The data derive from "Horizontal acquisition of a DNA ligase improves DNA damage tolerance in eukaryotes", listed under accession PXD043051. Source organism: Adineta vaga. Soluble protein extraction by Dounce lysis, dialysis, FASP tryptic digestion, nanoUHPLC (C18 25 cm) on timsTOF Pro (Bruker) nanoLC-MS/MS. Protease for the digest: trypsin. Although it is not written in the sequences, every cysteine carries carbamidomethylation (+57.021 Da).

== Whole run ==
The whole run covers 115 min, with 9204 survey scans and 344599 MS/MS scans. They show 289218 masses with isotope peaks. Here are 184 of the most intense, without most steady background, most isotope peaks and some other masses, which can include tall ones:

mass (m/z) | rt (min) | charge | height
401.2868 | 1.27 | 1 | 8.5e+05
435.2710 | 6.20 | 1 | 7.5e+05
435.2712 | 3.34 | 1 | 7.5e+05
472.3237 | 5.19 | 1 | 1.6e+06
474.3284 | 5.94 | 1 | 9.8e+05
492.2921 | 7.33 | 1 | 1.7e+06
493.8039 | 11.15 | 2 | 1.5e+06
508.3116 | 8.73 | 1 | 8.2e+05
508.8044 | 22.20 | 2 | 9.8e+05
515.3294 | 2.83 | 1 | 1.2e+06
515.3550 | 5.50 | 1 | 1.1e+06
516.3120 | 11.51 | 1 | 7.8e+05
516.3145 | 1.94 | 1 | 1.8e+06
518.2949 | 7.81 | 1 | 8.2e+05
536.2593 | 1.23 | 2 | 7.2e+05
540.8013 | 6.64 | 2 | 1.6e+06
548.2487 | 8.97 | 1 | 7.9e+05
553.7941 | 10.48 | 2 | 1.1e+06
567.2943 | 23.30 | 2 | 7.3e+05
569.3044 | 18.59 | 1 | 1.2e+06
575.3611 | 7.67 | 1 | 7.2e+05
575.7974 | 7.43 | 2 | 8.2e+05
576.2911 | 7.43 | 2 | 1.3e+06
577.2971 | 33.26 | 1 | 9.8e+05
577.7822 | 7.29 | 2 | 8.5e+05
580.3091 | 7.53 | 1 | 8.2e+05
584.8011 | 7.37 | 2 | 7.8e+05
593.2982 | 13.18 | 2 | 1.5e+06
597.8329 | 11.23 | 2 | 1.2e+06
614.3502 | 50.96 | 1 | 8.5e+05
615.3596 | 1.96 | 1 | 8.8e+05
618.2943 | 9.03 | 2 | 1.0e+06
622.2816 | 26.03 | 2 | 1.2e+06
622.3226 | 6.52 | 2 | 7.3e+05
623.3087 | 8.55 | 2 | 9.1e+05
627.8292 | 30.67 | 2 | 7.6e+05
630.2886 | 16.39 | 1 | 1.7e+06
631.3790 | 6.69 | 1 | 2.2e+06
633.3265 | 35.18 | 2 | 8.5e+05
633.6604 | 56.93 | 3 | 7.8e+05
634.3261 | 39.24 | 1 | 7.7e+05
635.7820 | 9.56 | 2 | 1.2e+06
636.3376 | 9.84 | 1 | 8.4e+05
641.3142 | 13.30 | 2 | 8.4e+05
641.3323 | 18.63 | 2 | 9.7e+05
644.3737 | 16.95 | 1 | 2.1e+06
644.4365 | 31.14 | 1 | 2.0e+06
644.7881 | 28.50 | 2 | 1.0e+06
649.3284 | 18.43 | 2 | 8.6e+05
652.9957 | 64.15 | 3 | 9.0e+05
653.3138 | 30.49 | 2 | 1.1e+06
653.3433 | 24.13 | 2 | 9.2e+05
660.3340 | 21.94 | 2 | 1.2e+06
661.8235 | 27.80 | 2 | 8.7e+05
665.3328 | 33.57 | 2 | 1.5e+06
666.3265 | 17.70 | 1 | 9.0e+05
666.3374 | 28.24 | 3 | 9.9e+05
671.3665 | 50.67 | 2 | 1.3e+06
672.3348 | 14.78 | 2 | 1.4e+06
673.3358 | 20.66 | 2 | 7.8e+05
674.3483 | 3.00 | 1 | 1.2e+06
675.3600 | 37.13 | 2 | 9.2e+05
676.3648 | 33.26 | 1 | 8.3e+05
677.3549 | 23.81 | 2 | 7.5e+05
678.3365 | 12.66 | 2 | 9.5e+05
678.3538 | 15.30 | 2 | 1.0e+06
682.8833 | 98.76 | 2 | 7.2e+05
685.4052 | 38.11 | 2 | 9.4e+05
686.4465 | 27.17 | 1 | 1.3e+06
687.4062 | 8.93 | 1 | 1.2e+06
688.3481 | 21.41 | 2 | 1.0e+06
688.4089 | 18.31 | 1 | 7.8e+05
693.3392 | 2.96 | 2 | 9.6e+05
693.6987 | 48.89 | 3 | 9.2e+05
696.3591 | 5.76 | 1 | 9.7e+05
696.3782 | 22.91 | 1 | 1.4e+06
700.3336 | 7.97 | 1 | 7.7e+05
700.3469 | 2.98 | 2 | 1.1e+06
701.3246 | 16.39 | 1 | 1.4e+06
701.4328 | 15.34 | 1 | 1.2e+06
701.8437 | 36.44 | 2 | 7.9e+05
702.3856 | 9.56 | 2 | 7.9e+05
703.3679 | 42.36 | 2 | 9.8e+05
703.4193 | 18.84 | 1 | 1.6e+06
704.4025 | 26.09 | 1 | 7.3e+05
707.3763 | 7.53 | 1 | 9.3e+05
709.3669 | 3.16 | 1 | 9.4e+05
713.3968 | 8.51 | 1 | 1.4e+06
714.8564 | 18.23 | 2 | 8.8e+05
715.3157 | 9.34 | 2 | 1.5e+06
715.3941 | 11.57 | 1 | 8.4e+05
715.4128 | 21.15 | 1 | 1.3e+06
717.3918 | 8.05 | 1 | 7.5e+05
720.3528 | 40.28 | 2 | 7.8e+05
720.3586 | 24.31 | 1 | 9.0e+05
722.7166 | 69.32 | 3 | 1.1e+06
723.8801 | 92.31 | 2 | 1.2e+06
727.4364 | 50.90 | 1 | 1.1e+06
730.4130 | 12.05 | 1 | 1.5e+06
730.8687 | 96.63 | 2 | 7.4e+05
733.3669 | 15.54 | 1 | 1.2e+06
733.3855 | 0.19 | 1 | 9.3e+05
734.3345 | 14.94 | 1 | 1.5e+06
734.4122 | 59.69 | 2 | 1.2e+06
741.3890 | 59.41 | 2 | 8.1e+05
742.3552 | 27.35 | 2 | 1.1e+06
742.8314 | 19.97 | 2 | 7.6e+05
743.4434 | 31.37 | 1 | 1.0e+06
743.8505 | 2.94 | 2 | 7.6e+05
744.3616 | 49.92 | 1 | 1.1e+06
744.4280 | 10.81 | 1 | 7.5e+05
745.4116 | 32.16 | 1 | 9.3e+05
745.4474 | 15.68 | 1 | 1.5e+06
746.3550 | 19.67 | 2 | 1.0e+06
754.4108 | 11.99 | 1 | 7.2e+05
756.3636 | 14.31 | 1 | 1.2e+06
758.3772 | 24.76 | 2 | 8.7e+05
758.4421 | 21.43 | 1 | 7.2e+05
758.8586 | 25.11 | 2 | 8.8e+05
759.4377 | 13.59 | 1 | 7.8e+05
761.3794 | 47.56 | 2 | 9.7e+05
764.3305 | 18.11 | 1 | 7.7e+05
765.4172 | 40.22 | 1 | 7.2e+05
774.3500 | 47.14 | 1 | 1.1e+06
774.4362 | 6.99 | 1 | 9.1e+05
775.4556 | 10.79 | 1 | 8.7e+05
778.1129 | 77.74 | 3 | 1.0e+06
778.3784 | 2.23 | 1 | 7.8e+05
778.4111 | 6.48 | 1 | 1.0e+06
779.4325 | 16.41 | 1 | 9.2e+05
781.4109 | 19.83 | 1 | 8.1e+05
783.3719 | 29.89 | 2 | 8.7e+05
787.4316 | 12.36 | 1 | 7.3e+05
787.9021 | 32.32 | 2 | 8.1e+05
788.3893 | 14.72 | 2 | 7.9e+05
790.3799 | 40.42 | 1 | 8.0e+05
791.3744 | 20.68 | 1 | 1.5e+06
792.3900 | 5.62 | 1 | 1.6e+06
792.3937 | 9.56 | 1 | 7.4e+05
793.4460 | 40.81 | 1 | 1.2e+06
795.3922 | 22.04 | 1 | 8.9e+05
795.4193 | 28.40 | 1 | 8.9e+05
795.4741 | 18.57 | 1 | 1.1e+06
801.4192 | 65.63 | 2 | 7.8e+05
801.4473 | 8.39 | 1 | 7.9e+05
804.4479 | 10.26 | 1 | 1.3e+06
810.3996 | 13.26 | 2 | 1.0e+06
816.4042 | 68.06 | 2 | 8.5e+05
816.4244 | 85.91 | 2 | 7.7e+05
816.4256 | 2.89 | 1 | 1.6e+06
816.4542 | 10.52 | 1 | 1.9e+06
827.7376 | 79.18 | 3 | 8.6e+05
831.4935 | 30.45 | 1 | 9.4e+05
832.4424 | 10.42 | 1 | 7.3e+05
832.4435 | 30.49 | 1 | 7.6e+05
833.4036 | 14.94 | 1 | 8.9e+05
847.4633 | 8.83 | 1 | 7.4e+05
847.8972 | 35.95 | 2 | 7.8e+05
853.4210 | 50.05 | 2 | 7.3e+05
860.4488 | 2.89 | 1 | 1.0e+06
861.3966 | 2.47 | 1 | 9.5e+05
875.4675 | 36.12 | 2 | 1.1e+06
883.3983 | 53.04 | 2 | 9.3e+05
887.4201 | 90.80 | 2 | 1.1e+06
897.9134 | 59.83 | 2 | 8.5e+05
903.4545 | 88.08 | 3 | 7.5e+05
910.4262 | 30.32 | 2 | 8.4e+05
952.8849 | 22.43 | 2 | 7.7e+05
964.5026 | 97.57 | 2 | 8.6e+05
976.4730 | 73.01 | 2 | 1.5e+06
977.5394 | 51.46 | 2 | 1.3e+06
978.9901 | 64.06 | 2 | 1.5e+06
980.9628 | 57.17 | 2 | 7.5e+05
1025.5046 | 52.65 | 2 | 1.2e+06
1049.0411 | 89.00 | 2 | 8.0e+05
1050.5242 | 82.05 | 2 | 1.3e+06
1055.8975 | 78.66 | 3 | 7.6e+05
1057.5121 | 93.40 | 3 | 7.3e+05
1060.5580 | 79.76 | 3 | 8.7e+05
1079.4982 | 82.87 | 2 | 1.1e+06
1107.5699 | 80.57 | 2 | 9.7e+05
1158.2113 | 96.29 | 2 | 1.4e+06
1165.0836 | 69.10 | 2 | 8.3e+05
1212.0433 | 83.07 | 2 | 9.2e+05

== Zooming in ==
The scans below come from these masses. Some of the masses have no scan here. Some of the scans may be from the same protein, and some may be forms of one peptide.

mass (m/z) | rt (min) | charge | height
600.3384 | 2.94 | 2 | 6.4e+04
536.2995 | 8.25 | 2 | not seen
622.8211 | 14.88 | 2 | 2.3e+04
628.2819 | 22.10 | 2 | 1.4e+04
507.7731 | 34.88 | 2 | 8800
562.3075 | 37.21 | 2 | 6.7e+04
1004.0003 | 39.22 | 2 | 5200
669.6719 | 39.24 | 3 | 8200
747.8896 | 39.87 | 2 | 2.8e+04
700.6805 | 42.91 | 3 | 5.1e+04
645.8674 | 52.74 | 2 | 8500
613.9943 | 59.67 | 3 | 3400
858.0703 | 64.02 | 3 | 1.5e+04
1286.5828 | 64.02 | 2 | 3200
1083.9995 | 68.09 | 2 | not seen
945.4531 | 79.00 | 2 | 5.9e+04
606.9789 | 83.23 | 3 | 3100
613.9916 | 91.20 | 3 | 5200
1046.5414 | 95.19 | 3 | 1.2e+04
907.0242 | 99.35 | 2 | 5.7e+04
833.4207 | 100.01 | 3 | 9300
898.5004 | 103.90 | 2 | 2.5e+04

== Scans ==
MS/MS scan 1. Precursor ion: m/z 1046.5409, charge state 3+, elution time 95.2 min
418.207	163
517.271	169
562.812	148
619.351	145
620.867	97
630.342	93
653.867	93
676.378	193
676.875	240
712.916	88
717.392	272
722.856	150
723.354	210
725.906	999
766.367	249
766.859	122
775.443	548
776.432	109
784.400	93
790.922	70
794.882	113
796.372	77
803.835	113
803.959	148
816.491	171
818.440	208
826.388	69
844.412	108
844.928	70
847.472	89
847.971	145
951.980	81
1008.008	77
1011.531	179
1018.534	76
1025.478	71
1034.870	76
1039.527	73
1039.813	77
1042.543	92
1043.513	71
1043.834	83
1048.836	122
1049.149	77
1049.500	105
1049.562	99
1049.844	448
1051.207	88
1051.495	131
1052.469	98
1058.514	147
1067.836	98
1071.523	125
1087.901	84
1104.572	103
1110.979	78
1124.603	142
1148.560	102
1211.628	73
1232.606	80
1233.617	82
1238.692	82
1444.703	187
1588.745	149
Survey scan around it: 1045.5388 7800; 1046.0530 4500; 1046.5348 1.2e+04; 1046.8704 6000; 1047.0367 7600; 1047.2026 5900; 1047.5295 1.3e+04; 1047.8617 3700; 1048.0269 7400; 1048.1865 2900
Suggested sequence: HYIEQINLILNVVGSPDEGDLTSIVNER, probability 99%
From: Mitogen-activated protein kinase (EDS130_LOCUS12262, A0A814CV44, Adineta ricciae)
Peak identities:
418.207,y3
517.271,y4
562.812,b9²⁺
619.351,b10²⁺
676.378,b11²⁺
676.875,b11²⁺ isotope
717.392,y6
722.856,y13²⁺
723.354,y13²⁺ isotope
725.906,b12²⁺
766.367,y14²⁺
775.443,b13²⁺
784.400,b6
794.882,y15²⁺
803.959,b14²⁺
818.440,y7
844.412,y16²⁺
847.472,b15²⁺
847.971,b15²⁺ isotope
1011.531,b8
1124.603,b9
1232.606,y11
1233.617,y11 isotope
1444.703,y13
1588.745,y15

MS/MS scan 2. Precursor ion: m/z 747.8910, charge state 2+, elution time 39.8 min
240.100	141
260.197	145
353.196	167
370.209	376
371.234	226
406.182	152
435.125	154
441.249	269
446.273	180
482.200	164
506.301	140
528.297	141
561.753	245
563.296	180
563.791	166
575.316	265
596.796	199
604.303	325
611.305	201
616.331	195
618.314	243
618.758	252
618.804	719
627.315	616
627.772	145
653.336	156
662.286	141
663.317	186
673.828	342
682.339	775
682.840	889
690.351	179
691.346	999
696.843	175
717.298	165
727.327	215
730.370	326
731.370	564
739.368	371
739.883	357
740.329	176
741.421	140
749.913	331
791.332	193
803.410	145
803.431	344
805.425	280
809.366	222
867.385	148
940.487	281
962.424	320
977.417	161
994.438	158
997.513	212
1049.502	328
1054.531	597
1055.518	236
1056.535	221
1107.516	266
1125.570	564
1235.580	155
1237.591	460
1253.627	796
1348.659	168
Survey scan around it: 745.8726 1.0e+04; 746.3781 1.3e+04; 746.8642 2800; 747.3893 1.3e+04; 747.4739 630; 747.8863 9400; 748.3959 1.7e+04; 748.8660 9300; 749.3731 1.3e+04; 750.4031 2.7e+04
Suggested sequence: unassigned

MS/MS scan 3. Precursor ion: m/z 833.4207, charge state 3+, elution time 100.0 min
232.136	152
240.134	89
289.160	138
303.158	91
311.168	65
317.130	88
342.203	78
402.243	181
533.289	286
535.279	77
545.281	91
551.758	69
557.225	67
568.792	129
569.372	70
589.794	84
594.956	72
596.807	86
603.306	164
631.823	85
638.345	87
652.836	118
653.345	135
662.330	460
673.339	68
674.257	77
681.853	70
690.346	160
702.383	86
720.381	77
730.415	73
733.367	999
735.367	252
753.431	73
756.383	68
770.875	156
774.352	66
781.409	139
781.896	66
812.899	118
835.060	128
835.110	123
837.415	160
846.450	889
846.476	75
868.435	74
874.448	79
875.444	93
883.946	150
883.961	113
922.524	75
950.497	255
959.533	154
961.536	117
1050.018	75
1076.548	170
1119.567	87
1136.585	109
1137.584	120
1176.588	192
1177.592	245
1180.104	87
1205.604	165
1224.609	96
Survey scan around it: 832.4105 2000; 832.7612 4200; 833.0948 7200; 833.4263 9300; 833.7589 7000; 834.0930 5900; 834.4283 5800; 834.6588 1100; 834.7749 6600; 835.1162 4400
Suggested sequence: GYYKPIDIWSVGCILAEMIGGR, probability 99%
From: Mitogen-activated protein kinase (EDS130_LOCUS12262, A0A814CV44, Adineta ricciae)
Peak identities:
232.136,y2
289.160,y3
317.130,internal VGC
342.203,internal IDI
402.243,y4
533.289,y5
568.792,b9²⁺
603.306,b10-H2O²⁺
652.836,b11-H2O²⁺
662.330,y6
673.339,y13-NH3²⁺
681.853,y13²⁺
690.346,b12²⁺
733.367,y7
837.415,b7
846.450,y8
874.448,b15-H2O²⁺
950.497,b8
959.533,y9
1119.567,y10
1136.585,b9
1137.584,b9 isotope
1176.588,y11
1177.592,y11 isotope
1205.604,b10-H2O

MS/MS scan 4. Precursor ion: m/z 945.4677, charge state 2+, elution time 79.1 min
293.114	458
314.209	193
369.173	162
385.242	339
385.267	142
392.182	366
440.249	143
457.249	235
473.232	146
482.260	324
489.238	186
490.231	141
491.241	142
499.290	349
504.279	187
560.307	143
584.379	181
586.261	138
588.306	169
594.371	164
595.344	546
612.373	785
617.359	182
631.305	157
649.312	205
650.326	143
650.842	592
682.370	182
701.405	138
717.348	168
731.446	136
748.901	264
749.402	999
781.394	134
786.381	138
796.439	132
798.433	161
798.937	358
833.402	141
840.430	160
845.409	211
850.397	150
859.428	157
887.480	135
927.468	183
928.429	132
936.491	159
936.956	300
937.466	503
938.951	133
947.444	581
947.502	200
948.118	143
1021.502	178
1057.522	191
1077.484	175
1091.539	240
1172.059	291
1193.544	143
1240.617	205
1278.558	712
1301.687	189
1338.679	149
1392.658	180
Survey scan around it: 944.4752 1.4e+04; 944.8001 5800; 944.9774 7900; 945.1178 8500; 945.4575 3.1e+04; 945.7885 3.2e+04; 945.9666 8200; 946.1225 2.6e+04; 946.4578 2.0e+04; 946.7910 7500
Suggested sequence: SLLANISNMNNNFFYK, probability 90%
From: Transcription factor BYE1 (EDS130_LOCUS10090, A0A814A3C0, Adineta ricciae)
Peak identities:
314.209,b3
385.242,b4
457.249,y3
482.260,b5-NH3
499.290,b5
584.379,a6
595.344,b6-NH3
612.373,b6
845.409,y14²⁺
927.468,b9-NH3
936.956,prec-NH3²⁺
937.466,prec-NH3²⁺ isotope
1077.484,y8
1278.558,y10

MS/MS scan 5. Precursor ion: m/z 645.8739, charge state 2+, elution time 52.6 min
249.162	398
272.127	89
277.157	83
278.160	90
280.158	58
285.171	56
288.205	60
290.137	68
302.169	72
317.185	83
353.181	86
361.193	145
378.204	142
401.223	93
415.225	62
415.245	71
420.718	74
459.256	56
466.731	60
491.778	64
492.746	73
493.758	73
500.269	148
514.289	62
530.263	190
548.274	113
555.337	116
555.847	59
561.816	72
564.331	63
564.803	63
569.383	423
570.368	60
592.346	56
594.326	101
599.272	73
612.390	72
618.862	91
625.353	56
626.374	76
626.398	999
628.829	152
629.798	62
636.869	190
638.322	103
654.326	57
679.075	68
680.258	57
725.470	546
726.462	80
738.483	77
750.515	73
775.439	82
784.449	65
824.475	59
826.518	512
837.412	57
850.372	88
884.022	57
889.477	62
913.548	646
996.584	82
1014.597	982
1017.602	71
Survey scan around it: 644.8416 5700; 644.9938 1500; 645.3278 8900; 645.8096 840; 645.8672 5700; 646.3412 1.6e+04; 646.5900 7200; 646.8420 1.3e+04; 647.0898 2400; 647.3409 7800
Suggested sequence: YLTSTVGPALIR, probability 99%
From: Uncharacterized protein (EDS130_LOCUS7320, A0A813W1I1, Adineta ricciae)
Peak identities:
249.162,a2
272.127,internal TST-H2O
277.157,b2
288.205,y2
290.137,internal TST
378.204,b3
548.274,b5-H2O
555.337,y11-H2O²⁺
569.383,y5
626.398,y6
636.869,prec-H2O²⁺
725.470,y7
826.518,y8
913.548,y9
996.584,y10-H2O
1014.597,y10

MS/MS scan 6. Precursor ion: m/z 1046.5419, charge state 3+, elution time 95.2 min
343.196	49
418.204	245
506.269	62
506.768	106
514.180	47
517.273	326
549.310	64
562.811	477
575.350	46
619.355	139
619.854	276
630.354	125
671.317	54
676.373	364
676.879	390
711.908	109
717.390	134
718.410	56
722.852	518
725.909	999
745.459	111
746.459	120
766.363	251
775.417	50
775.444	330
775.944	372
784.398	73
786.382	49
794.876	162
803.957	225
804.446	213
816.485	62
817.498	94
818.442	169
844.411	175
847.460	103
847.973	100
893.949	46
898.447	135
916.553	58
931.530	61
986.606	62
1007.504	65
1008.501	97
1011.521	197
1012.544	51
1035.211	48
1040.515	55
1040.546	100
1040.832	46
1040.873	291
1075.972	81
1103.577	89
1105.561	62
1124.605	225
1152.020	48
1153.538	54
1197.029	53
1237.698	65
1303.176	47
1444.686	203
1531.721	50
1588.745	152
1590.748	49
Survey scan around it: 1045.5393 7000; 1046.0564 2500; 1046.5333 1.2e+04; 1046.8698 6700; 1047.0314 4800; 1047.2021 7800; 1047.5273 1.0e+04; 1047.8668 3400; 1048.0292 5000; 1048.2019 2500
The same precursor as scan 1 and at about the same time. Shared peaks include that scan's y6, y7, y13, y13²⁺, y14²⁺, y15, y15²⁺ and y16²⁺.
Suggested sequence: HYIEQINLILNVVGSPDEGDLTSIVNER, probability 99%
From: Mitogen-activated protein kinase (EDS130_LOCUS12262, A0A814CV44, Adineta ricciae)
Peak identities:
343.196,internal VVGS
418.204,y3
506.269,b8²⁺
514.180,internal PDEGD
517.273,y4
562.811,b9²⁺
619.355,b10²⁺
630.354,y5
671.317,b5
676.373,b11²⁺
676.879,b11²⁺ isotope
717.390,y6
722.852,y13²⁺
725.909,b12²⁺
766.363,y14²⁺
775.444,b13²⁺
775.944,b13²⁺ isotope
784.398,b6
794.876,y15²⁺
803.957,b14²⁺
818.442,y7
844.411,y16²⁺
847.460,b15²⁺
893.949,y17²⁺
898.447,b7
931.530,y8
1007.504,y19²⁺
1011.521,b8
1040.546,prec-H2O³⁺
1040.873,prec-NH3³⁺
1103.577,y10
1124.605,b9
1237.698,b10
1444.686,y13
1531.721,y14
1588.745,y15

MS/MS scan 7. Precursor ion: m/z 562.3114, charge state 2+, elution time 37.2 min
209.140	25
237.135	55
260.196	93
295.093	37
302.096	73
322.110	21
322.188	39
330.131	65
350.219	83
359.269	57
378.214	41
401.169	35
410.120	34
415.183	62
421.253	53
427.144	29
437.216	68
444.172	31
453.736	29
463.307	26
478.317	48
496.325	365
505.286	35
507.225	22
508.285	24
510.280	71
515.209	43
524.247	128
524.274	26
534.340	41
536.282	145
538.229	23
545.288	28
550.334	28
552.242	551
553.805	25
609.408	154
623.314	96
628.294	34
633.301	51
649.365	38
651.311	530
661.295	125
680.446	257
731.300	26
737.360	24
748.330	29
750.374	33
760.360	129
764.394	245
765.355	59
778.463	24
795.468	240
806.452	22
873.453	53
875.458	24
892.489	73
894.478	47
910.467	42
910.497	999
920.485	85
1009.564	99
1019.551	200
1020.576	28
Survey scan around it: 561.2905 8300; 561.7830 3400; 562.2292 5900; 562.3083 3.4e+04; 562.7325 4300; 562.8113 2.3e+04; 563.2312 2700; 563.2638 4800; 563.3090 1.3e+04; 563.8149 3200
Suggested sequence: NVDDAIHVLK, probability 99%
From: Coiled-coil domain-containing protein (EDS130_LOCUS32621, A0A815GI35, Adineta ricciae)
Peak identities:
209.140,internal HV-CO
237.135,internal HV
260.196,y2
302.096,internal DDA
322.188,internal AIH
330.131,internal VDD
350.219,internal IHV
359.269,y3
401.169,internal VDDA
415.183,internal DDAI
421.253,internal AIHV
427.144,b4-NH3
437.216,internal DAIH
444.172,b4
478.317,y4-H2O
496.325,y4
505.286,y9²⁺
515.209,b5
609.408,y5
628.294,b6
680.446,y6
737.360,a7
748.330,b7-NH3
765.355,b7
795.468,y7
892.489,y8-H2O
910.497,y8
1009.564,y9

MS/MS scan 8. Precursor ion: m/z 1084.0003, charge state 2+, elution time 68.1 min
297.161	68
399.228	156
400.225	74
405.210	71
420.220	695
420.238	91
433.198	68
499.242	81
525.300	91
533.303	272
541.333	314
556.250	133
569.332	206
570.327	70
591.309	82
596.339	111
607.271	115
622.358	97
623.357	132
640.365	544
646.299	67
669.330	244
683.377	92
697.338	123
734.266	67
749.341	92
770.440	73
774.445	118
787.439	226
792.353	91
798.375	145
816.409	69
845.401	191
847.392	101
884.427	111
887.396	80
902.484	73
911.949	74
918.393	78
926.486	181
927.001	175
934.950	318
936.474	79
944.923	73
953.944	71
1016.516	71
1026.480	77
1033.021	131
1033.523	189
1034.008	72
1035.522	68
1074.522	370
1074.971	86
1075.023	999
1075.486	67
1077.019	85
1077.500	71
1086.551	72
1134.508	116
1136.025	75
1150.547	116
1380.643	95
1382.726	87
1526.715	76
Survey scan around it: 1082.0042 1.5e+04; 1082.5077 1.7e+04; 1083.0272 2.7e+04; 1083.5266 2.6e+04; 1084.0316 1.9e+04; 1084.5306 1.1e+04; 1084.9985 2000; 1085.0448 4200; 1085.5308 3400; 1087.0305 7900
Suggested sequence: DKDTFGQNDAYIELYMDK at M+1, probability 75%
From: C2 domain-containing protein (BJG266_LOCUS5911, A0A813RM94, Adineta steineri), if the peptide is right
Peak identities:
556.250,y4
607.271,b5
669.330,y5
749.341,b13²⁺
792.353,b7
798.375,y6
887.396,b15²⁺
1074.522,y8
1074.971,prec-NH3²⁺

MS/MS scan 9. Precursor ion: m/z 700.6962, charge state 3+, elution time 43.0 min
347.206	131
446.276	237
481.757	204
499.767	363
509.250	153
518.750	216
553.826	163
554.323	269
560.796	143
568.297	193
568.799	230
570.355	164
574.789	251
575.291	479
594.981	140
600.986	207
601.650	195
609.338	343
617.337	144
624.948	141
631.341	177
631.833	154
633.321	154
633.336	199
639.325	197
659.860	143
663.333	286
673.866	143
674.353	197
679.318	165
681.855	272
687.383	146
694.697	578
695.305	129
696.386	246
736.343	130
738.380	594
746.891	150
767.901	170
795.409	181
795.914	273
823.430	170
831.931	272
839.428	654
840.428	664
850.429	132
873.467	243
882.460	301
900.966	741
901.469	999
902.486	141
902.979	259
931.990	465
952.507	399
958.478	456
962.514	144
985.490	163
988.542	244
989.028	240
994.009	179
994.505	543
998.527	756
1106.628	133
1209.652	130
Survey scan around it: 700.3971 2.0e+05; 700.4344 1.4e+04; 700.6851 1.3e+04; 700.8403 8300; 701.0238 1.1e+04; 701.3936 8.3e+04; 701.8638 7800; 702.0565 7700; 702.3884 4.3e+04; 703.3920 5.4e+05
Suggested sequence: IADPNKDHSGLLTEYVATR, probability 99%
From: Mitogen-activated protein kinase (EDS130_LOCUS12262, A0A814CV44, Adineta ricciae)
Peak identities:
347.206,y3
446.276,y4
509.250,b10-H2O²⁺
574.789,b11²⁺
609.338,y5
631.341,b12²⁺
639.325,y17³⁺
673.866,y12²⁺
679.318,internal PNKDHS
681.855,b13²⁺
694.697,prec-H2O³⁺
738.380,y6
795.409,y14²⁺
795.914,y14²⁺ isotope
839.428,y7
840.428,y7 isotope
900.966,y16²⁺
901.469,y16²⁺ isotope
952.507,y8
958.478,y17²⁺
985.490,y18-NH3²⁺
994.009,y18²⁺
1209.652,y11

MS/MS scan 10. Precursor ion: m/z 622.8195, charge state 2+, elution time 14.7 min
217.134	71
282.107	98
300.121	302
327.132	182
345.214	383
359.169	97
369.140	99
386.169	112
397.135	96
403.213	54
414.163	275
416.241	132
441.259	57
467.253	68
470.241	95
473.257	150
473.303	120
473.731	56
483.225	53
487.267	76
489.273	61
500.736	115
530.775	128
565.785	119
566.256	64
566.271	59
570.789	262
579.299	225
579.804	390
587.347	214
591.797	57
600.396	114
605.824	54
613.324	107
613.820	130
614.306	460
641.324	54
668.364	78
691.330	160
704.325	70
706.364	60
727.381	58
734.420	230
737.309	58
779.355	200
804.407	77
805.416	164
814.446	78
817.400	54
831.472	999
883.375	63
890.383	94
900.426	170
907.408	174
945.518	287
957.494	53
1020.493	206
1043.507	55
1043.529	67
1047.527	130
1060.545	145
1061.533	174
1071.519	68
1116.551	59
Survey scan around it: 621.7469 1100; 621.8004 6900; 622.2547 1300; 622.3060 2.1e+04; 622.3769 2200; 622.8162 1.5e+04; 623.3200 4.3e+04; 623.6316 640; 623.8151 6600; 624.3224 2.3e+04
Suggested sequence: SPDNPFNKPTK, probability 99%
From: Coiled-coil domain-containing protein (EDS130_LOCUS32621, A0A815GI35, Adineta ricciae)
Peak identities:
282.107,b3-H2O
300.121,b3
327.132,internal PDN
345.214,y3
359.169,internal NPF
386.169,a4
397.135,b4-NH3
414.163,b4
416.241,y7²⁺
473.257,y8²⁺
487.267,internal PFNK
530.775,y9²⁺
570.789,y10-NH3²⁺
579.299,y10²⁺
587.347,y5
614.306,prec-NH3²⁺
734.420,y6
814.446,y7-NH3
831.472,y7
900.426,b8
945.518,y8
1043.507,y9-NH3
1060.545,y9

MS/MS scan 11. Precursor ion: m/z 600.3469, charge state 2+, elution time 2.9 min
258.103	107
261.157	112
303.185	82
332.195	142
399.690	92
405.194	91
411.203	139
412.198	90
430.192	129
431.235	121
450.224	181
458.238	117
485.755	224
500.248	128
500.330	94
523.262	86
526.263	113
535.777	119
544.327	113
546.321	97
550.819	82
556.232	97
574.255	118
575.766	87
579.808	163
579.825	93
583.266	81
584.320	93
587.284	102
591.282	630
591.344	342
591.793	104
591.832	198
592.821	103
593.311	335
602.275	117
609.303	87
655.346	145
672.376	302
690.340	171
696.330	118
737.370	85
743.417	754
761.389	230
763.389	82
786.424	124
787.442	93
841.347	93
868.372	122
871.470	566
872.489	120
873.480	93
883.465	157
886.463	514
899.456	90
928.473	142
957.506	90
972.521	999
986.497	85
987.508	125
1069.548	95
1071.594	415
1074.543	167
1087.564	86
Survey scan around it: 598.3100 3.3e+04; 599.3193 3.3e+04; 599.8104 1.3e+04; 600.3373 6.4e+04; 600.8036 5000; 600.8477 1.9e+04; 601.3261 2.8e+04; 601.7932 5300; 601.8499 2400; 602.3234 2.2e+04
Suggested sequence: KVTQAQIQQR, probability 99%
From: Coiled-coil domain-containing protein (EDS130_LOCUS32621, A0A815GI35, Adineta ricciae)
Peak identities:
431.235,y3
544.327,y4
591.344,prec-H2O²⁺
591.832,prec-NH3²⁺
655.346,y5-NH3
672.376,y5
743.417,y6
871.470,y7
972.521,y8
1071.594,y9

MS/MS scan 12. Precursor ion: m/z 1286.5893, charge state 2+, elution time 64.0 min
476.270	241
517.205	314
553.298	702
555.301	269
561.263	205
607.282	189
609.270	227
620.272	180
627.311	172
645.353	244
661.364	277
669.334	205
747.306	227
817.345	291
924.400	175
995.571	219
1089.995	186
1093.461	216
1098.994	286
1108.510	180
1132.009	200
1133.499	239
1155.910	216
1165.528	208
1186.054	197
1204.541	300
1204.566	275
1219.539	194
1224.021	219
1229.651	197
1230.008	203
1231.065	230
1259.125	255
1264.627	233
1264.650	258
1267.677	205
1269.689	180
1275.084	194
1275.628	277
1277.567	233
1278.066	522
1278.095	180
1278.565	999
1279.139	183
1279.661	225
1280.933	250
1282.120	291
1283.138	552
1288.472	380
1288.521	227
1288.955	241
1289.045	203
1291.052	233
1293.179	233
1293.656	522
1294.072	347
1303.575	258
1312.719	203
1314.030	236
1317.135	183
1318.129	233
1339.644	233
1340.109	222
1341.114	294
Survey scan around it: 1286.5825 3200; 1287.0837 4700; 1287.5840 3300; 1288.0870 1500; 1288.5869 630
Suggested sequence: DKDTFGQNDAYIELYMDKDYK, probability 60%
From: C2 domain-containing protein (BJG266_LOCUS5911, A0A813RM94, Adineta steineri), if the peptide is right
Peak identities:
553.298,y4
607.282,b5
1098.994,y18-NH3²⁺
1132.009,b19²⁺
1204.541,b20-H2O²⁺
1204.566,y9
1277.567,prec-H2O²⁺
1278.066,prec-NH3²⁺
1278.565,prec-NH3²⁺ isotope

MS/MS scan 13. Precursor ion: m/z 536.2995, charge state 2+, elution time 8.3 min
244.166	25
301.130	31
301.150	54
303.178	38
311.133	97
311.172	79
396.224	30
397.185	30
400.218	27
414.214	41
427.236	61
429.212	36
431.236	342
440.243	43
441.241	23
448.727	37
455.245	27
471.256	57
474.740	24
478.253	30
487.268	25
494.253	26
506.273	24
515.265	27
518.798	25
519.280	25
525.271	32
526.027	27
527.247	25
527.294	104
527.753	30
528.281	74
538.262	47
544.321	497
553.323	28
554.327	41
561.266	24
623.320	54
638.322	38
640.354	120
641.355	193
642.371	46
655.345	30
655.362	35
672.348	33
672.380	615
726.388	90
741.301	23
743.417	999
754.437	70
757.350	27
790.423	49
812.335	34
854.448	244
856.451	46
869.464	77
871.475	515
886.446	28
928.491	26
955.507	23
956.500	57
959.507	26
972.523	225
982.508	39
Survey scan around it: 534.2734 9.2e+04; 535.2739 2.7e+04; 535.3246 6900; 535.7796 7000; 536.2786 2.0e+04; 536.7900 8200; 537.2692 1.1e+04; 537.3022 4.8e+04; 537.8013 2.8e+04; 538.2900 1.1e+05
Against scan 11, this peptide measures about 128.09 Da lighter. Recurring here: scan 11's y3, y4, y5, y6, y7 and y8.
Suggested sequence: VTQAQIQQR, probability 99%
From: Coiled-coil domain-containing protein (EDS130_LOCUS32621, A0A815GI35, Adineta ricciae)
Peak identities:
301.150,internal TQA
303.178,y2
311.172,b3-H2O
400.218,b4
414.214,y3-NH3
429.212,internal TQAQ
431.236,y3
478.253,y8-NH3²⁺
527.294,prec-H2O²⁺
528.281,b5
544.321,y4
672.380,y5
726.388,y6-NH3
743.417,y6
854.448,y7-NH3
871.475,y7
972.523,y8

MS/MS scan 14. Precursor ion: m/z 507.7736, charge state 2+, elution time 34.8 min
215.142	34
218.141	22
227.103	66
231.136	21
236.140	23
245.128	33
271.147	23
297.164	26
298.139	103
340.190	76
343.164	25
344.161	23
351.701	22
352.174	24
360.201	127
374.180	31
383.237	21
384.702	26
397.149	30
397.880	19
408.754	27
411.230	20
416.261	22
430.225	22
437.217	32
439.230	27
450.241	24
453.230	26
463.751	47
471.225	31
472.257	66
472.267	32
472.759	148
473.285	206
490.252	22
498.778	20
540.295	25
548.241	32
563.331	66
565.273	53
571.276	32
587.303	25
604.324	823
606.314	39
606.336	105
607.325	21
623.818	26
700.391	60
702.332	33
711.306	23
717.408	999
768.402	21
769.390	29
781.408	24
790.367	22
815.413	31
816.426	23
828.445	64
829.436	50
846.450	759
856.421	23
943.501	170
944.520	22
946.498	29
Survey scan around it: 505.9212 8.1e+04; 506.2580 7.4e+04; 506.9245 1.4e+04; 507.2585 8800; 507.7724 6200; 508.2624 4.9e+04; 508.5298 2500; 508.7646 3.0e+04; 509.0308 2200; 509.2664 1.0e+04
Suggested sequence: APEIMLNAR, probability 99%
From: Mitogen-activated protein kinase (EDS130_LOCUS12262, A0A814CV44, Adineta ricciae)
Peak identities:
227.103,internal PE
298.139,b3
360.201,y3
411.230,b4
463.751,y8-NH3²⁺
471.225,internal PEIM
472.257,y8²⁺
473.285,y4
498.778,prec-H2O²⁺
587.303,y5-NH3
604.324,y5
700.391,y6-NH3
717.408,y6
769.390,b7
828.445,y7-H2O
829.436,y7-NH3
846.450,y7
943.501,y8

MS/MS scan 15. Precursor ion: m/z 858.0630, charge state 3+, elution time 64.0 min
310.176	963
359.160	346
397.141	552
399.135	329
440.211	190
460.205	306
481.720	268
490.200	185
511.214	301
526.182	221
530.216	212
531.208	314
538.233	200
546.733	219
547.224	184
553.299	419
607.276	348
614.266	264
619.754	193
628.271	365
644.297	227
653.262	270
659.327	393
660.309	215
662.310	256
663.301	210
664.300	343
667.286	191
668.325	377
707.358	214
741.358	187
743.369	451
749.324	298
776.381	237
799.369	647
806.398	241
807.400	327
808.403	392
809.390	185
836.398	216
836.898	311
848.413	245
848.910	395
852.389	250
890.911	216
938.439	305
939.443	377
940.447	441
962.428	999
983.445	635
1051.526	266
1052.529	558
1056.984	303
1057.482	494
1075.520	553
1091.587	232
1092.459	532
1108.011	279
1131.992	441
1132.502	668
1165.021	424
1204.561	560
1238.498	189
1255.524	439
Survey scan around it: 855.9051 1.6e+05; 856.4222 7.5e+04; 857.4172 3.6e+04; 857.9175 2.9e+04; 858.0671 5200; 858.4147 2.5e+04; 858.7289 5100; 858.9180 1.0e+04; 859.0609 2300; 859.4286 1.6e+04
Suggested sequence: DKDTFGQNDAYIELYMDKDYK, probability 99%
From: C2 domain-containing protein (BJG266_LOCUS5911, A0A813RM94, Adineta steineri)
Peak identities:
310.176,y2
359.160,b3
460.205,b4
481.720,y7²⁺
490.200,internal MDKD
511.214,b9²⁺
538.233,internal YMDK
546.733,b10²⁺
553.299,y4
607.276,b5
619.754,b11-NH3²⁺
628.271,b11²⁺
659.327,y10²⁺
664.300,b6
668.325,y5
749.324,b13²⁺
776.381,y12²⁺
799.369,y6
852.389,prec-NH3³⁺
890.911,y14²⁺
962.428,y7
983.445,y16²⁺
1056.984,y17²⁺
1057.482,y17²⁺ isotope
1075.520,y8
1092.459,b10
1131.992,b19²⁺
1132.502,b19²⁺ isotope
1165.021,y19²⁺
1204.561,y9
1238.498,b11-NH3
1255.524,b11

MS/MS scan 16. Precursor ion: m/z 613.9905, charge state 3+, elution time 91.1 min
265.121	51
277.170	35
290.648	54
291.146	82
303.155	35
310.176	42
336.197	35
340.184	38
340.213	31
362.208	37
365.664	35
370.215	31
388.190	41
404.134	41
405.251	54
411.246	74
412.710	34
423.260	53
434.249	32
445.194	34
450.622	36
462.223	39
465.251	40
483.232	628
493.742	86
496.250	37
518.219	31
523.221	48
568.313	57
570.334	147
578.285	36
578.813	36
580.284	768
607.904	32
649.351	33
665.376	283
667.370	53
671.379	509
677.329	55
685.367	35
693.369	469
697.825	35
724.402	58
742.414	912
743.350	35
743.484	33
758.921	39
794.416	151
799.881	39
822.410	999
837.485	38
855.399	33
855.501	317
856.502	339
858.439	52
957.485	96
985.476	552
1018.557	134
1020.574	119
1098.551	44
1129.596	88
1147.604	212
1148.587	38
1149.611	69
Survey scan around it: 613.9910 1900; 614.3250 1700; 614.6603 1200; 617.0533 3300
Suggested sequence: RPNDPIEYLATFLYK, probability 99%
From: Uncharacterized protein (EDS130_LOCUS7320, A0A813W1I1, Adineta ricciae)
Peak identities:
290.648,b5²⁺
310.176,y2
336.197,y5²⁺
340.213,a3
362.208,internal TFL
405.251,y3-H2O
423.260,y3
483.232,b4
570.334,y4
580.284,b5
665.376,a6
671.379,y5
693.369,b6
724.402,y6-H2O
742.414,y6
794.416,a7
822.410,b7
837.485,y7-H2O
855.501,y7
856.502,y7 isotope
957.485,a8
985.476,b8
1018.557,y8
1098.551,b9
1129.596,y9-H2O
1147.604,y9

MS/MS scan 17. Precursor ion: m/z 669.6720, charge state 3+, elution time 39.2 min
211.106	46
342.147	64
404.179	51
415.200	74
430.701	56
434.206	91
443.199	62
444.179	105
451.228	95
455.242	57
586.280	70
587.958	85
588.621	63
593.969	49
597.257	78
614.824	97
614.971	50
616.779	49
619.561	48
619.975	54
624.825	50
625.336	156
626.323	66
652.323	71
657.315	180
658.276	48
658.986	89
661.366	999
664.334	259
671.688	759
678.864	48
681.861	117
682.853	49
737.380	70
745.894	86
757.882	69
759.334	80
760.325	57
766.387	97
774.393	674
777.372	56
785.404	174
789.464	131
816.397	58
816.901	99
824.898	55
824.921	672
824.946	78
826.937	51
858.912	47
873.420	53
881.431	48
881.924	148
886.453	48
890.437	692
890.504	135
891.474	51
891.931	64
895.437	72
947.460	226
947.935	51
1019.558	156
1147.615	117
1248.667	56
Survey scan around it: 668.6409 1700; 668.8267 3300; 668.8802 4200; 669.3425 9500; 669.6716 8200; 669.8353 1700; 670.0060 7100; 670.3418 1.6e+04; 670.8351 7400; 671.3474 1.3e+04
Suggested sequence: LNMTGQNTQETKPLFER, probability 99%
From: Aminopeptidase (EDS130_LOCUS11504, A0A814C090, Adineta ricciae)
Peak identities:
211.106,b2-NH3
342.147,b3-NH3
434.206,y3-NH3
443.199,b4-NH3
451.228,y3
624.825,y10²⁺
661.366,y5
681.861,y11²⁺
737.380,y12-NH3²⁺
745.894,y12²⁺
759.334,b7
774.393,y13²⁺
789.464,y6
816.397,y14-NH3²⁺
816.901,y14-NH3²⁺ isotope
824.921,y14²⁺
881.431,y15-H2O²⁺
881.924,y15-NH3²⁺
890.437,y15²⁺
890.504,y7
947.460,y16²⁺
1019.558,y8
1147.615,y9
1248.667,y10

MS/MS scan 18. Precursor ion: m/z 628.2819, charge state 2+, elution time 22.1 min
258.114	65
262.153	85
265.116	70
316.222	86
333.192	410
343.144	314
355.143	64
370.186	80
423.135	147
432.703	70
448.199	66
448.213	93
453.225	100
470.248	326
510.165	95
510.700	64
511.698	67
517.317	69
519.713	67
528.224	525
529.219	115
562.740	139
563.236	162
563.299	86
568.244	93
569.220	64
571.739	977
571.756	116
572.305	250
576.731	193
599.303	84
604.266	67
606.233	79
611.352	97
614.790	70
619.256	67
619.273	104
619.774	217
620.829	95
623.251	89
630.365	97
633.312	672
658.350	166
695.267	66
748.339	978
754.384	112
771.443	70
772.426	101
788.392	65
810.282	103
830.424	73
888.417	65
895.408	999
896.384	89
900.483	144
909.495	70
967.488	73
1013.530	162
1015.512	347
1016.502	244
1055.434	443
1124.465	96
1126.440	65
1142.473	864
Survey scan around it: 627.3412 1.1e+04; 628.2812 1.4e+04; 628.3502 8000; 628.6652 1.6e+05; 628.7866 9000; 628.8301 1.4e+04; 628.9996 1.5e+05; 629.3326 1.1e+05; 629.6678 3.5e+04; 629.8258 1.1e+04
Suggested sequence: ISCFDYHASR, probability 99%
From: Inositol phosphatase domain-containing protein (EDS130_LOCUS35309, A0A814QNY2, Adineta ricciae)
Peak identities:
262.153,y2
333.192,y3
343.144,b3-H2O
423.135,internal CFD
448.213,y7²⁺
453.225,y4-NH3
470.248,y4
510.165,internal SCFD
519.713,y8-NH3²⁺
528.224,y8²⁺
562.740,y9-H2O²⁺
571.739,y9²⁺
619.273,prec-H2O²⁺
619.774,prec-NH3²⁺
623.251,b5
633.312,y5
748.339,y6
895.408,y7
1055.434,y8
1124.465,y9-H2O
1142.473,y9

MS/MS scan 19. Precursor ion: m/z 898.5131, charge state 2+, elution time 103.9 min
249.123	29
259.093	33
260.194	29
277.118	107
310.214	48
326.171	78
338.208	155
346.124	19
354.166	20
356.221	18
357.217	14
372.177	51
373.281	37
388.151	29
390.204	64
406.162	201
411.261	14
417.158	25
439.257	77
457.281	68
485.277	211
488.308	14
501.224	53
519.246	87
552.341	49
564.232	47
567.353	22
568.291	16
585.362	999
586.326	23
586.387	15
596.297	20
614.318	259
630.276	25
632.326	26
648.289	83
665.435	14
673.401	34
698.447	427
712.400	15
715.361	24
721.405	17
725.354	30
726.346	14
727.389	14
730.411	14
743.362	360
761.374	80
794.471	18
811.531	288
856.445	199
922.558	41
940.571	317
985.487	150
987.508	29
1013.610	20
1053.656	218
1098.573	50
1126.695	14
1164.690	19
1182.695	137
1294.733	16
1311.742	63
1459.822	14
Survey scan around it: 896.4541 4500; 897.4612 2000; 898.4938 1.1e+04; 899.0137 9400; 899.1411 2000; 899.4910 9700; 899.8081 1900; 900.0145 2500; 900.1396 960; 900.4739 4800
Suggested sequence: [Gln->pyro-Glu]-QLIFEEIEIIPDLLK, probability 99%
From: Mitogen-activated protein kinase (EDS130_LOCUS12262, A0A814CV44, Adineta ricciae)
Peak identities:
249.123,internal FE-CO
259.093,internal EE
260.194,y2
277.118,internal FE
310.214,a3
326.171,internal IPD
338.208,b3
354.166,internal EEI-H2O
356.221,internal IEI
372.177,internal EEI
373.281,y3
388.151,internal FEE-H2O
390.204,internal IFE
406.162,internal FEE
439.257,internal IIPD
457.281,a4
485.277,b4
488.308,y4
519.246,internal IFEE
567.353,y5-H2O
585.362,y5
586.326,a5
614.318,b5
698.447,y6
725.354,b6-H2O
743.362,b6
811.531,y7
856.445,b7
922.558,y8-H2O
940.571,y8
985.487,b8
1053.656,y9
1098.573,b9
1164.690,y10-H2O
1182.695,y10
1311.742,y11

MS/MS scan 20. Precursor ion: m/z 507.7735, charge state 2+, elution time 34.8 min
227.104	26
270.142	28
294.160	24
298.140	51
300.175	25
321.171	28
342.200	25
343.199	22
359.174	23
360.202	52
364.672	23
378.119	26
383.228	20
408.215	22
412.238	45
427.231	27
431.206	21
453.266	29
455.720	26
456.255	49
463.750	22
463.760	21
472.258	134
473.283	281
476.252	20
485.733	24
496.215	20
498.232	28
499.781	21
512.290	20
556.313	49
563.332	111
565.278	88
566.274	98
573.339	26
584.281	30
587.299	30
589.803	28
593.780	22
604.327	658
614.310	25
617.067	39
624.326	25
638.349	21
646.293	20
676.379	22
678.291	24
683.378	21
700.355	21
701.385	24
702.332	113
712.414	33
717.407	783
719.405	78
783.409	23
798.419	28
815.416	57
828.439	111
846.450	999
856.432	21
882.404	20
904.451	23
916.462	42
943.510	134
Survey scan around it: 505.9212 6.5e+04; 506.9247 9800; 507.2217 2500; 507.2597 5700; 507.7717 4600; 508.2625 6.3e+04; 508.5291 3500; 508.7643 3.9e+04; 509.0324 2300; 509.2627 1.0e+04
The same precursor as scan 14 and at about the same time. Shared peaks include that scan's b3, y3, y4, y5, y6, y7, y8 and y8²⁺.
Suggested sequence: APEIMLNAR, probability 99%
From: Mitogen-activated protein kinase (EDS130_LOCUS12262, A0A814CV44, Adineta ricciae)
Peak identities:
227.104,internal PE
270.142,a3
298.140,b3
359.174,internal MLN
360.202,y3
456.255,y4-NH3
463.750,y8-NH3²⁺
472.258,y8²⁺
473.283,y4
587.299,y5-NH3
604.327,y5
717.407,y6
828.439,y7-H2O
846.450,y7
943.510,y8

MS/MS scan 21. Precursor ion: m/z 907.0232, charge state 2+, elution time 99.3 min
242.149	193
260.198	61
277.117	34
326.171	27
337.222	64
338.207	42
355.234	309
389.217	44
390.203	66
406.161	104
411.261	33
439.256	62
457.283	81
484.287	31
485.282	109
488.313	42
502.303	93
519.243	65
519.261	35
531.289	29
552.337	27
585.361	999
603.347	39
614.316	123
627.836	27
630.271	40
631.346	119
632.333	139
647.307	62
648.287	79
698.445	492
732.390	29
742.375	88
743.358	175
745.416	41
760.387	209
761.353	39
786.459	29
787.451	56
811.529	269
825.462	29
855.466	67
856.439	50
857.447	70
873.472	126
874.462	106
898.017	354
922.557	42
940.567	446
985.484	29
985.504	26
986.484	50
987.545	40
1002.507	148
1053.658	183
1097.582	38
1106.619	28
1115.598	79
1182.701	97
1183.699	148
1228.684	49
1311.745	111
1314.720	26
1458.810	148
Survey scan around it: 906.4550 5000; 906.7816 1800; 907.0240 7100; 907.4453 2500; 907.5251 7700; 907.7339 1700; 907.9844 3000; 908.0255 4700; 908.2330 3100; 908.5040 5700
Compared with scan 19, the neutral mass is about 17.02 Da heavier. Recurring here: that scan's y4, y5, y6, y7, y8, y9, y10 and y11. Moved by the same mass: scan 19's b3 to 355.234, b4 to 502.303, b5 to 631.346, b6 to 760.387, b7 to 873.472.
Suggested sequence: QLIFEEIEIIPDLLK, probability 99%
From: Mitogen-activated protein kinase (EDS130_LOCUS12262, A0A814CV44, Adineta ricciae)
Peak identities:
242.149,b2
260.198,y2
277.117,internal FE
326.171,internal IPD
337.222,b3-H2O
338.207,b3-NH3
355.234,b3
390.203,internal IFE
406.161,internal FEE
439.256,internal IIPD
484.287,b4-H2O
485.282,b4-NH3
488.313,y4
502.303,b4
519.243,internal IFEE
585.361,y5
603.347,a5
614.316,b5-NH3
631.346,b5
698.445,y6
732.390,a6
742.375,b6-H2O
743.358,b6-NH3
760.387,b6
786.459,y13²⁺
811.529,y7
855.466,b7-H2O
856.439,b7-NH3
873.472,b7
898.017,prec-H2O²⁺
922.557,y8-H2O
940.567,y8
985.484,b8-NH3
1002.507,b8
1053.658,y9
1097.582,b9-H2O
1115.598,b9
1182.701,y10
1228.684,b10
1311.745,y11
1458.810,y12

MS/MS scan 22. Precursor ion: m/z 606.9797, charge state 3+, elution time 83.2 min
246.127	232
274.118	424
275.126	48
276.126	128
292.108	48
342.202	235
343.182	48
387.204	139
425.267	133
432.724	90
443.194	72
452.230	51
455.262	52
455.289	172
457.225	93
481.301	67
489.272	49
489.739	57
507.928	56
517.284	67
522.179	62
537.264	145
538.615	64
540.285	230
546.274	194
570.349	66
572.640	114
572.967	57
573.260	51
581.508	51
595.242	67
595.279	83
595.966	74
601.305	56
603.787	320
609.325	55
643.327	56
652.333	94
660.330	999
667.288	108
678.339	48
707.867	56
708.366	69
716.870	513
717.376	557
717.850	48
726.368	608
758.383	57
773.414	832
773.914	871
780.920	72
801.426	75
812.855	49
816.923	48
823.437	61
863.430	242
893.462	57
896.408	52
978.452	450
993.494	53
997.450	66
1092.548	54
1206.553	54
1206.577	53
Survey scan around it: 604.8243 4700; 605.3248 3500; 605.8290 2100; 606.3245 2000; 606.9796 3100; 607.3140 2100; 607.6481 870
Suggested sequence: SWLLIDIDHWDLHR, probability 99%
From: Inositol phosphatase domain-containing protein (EDS130_LOCUS35309, A0A814QNY2, Adineta ricciae)
Peak identities:
246.127,a2
274.118,b2
342.202,internal LID
387.204,b3
425.267,y3
455.289,internal LLID
489.739,y7²⁺
537.264,y8-H2O²⁺
540.285,y4
546.274,y8²⁺
595.279,y9-NH3²⁺
601.305,prec-NH3³⁺
603.787,y9²⁺
660.330,y10²⁺
707.867,y11-H2O²⁺
708.366,y5-H2O
716.870,y11²⁺
717.376,y11²⁺ isotope
726.368,y5
773.414,y12²⁺
773.914,y12²⁺ isotope
863.430,y6
978.452,y7
1206.553,y9

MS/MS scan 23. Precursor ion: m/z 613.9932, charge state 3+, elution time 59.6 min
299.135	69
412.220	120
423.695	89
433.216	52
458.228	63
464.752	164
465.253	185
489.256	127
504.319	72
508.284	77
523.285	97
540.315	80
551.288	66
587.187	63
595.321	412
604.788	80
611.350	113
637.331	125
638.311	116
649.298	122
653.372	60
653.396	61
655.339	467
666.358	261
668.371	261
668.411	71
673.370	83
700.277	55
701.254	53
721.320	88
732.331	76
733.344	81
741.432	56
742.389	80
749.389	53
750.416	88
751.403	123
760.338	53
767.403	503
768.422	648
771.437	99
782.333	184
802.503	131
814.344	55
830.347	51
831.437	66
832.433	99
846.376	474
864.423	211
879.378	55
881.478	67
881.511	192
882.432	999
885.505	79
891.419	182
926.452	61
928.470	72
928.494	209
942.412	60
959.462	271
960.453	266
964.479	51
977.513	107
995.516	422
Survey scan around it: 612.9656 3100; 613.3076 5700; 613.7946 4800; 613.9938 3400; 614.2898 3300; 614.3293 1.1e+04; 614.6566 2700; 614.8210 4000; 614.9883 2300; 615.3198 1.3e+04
Suggested sequence: DLKPSNLLLNT[Dehydrated]NCDLK, probability 90%
From: Mitogen-activated protein kinase (EDS130_LOCUS12262, A0A814CV44, Adineta ricciae)
Peak identities:
299.135,internal PSN
412.220,internal PSNL
423.695,y7²⁺
523.285,b5-H2O
637.331,b6-H2O
638.311,b6-NH3
649.298,y5
653.372,b12²⁺
655.339,b6
732.331,y6
742.389,y13²⁺
750.416,b7-H2O
751.403,b7-NH3
768.422,b7
846.376,y7
881.511,b8
959.462,y8

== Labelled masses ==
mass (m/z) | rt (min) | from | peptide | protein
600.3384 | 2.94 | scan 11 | KVTQAQIQQR | Coiled-coil domain-containing protein (A0A815GI35)
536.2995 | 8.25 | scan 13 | VTQAQIQQR | Coiled-coil domain-containing protein (A0A815GI35)
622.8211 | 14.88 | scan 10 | SPDNPFNKPTK | Coiled-coil domain-containing protein (A0A815GI35)
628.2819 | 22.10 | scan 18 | ISCFDYHASR | Inositol phosphatase domain-containing protein (A0A814QNY2)
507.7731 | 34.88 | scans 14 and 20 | APEIMLNAR | Mitogen-activated protein kinase (A0A814CV44)
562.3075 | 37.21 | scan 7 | NVDDAIHVLK | Coiled-coil domain-containing protein (A0A815GI35)
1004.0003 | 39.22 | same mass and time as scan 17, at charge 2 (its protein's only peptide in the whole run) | LNMTGQNTQETKPLFER | Aminopeptidase (A0A814C090) (rests on one peptide)
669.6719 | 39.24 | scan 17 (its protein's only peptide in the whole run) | LNMTGQNTQETKPLFER | Aminopeptidase (A0A814C090) (rests on one peptide)
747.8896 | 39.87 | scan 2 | unlabelled | -
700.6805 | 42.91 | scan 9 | IADPNKDHSGLLTEYVATR | Mitogen-activated protein kinase (A0A814CV44)
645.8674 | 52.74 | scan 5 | YLTSTVGPALIR | Uncharacterized protein (A0A813W1I1)
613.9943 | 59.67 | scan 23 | DLKPSNLLLNT[Dehydrated]NCDLK | Mitogen-activated protein kinase (A0A814CV44)
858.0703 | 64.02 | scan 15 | DKDTFGQNDAYIELYMDKDYK | C2 domain-containing protein (A0A813RM94)
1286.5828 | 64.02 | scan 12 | DKDTFGQNDAYIELYMDKDYK (uncertain) | C2 domain-containing protein (A0A813RM94), if the peptide is right
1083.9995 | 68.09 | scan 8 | DKDTFGQNDAYIELYMDK at M+1 (uncertain) | C2 domain-containing protein (A0A813RM94), if the peptide is right
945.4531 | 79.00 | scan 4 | SLLANISNMNNNFFYK | Transcription factor BYE1 (A0A814A3C0)
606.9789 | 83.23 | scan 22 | SWLLIDIDHWDLHR | Inositol phosphatase domain-containing protein (A0A814QNY2)
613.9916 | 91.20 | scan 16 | RPNDPIEYLATFLYK | Uncharacterized protein (A0A813W1I1)
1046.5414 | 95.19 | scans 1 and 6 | HYIEQINLILNVVGSPDEGDLTSIVNER | Mitogen-activated protein kinase (A0A814CV44)
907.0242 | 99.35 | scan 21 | QLIFEEIEIIPDLLK | Mitogen-activated protein kinase (A0A814CV44)
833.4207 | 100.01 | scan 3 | GYYKPIDIWSVGCILAEMIGGR | Mitogen-activated protein kinase (A0A814CV44)
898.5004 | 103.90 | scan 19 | [Gln->pyro-Glu]-QLIFEEIEIIPDLLK | Mitogen-activated protein kinase (A0A814CV44)

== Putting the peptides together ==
- Scans 1, 3, 6, 9, 14, 19, 20, 21 and 23: 6 peptides of Mitogen-activated protein kinase (EDS130_LOCUS12262, A0A814CV44, Adineta ricciae). These scans cover residues 904-919, 928-946, 950-980, 987-1014 and 1100-1114 of its 1121 residues.
- Scans 5 and 16: 2 peptides of Uncharacterized protein (EDS130_LOCUS7320, A0A813W1I1, Adineta ricciae). These scans cover residues 21-32 and 41-55 of its 371 residues.
- Scans 7, 10, 11 and 13: 4 peptides of Coiled-coil domain-containing protein (EDS130_LOCUS32621, A0A815GI35, Adineta ricciae). These scans cover residues 95-104, 143-152 and 204-214 of its 237 residues.
- Scans 18 and 22: 2 peptides of Inositol phosphatase domain-containing protein (EDS130_LOCUS35309, A0A814QNY2, Adineta ricciae). These scans cover residues 69-78 and 116-129 of its 290 residues.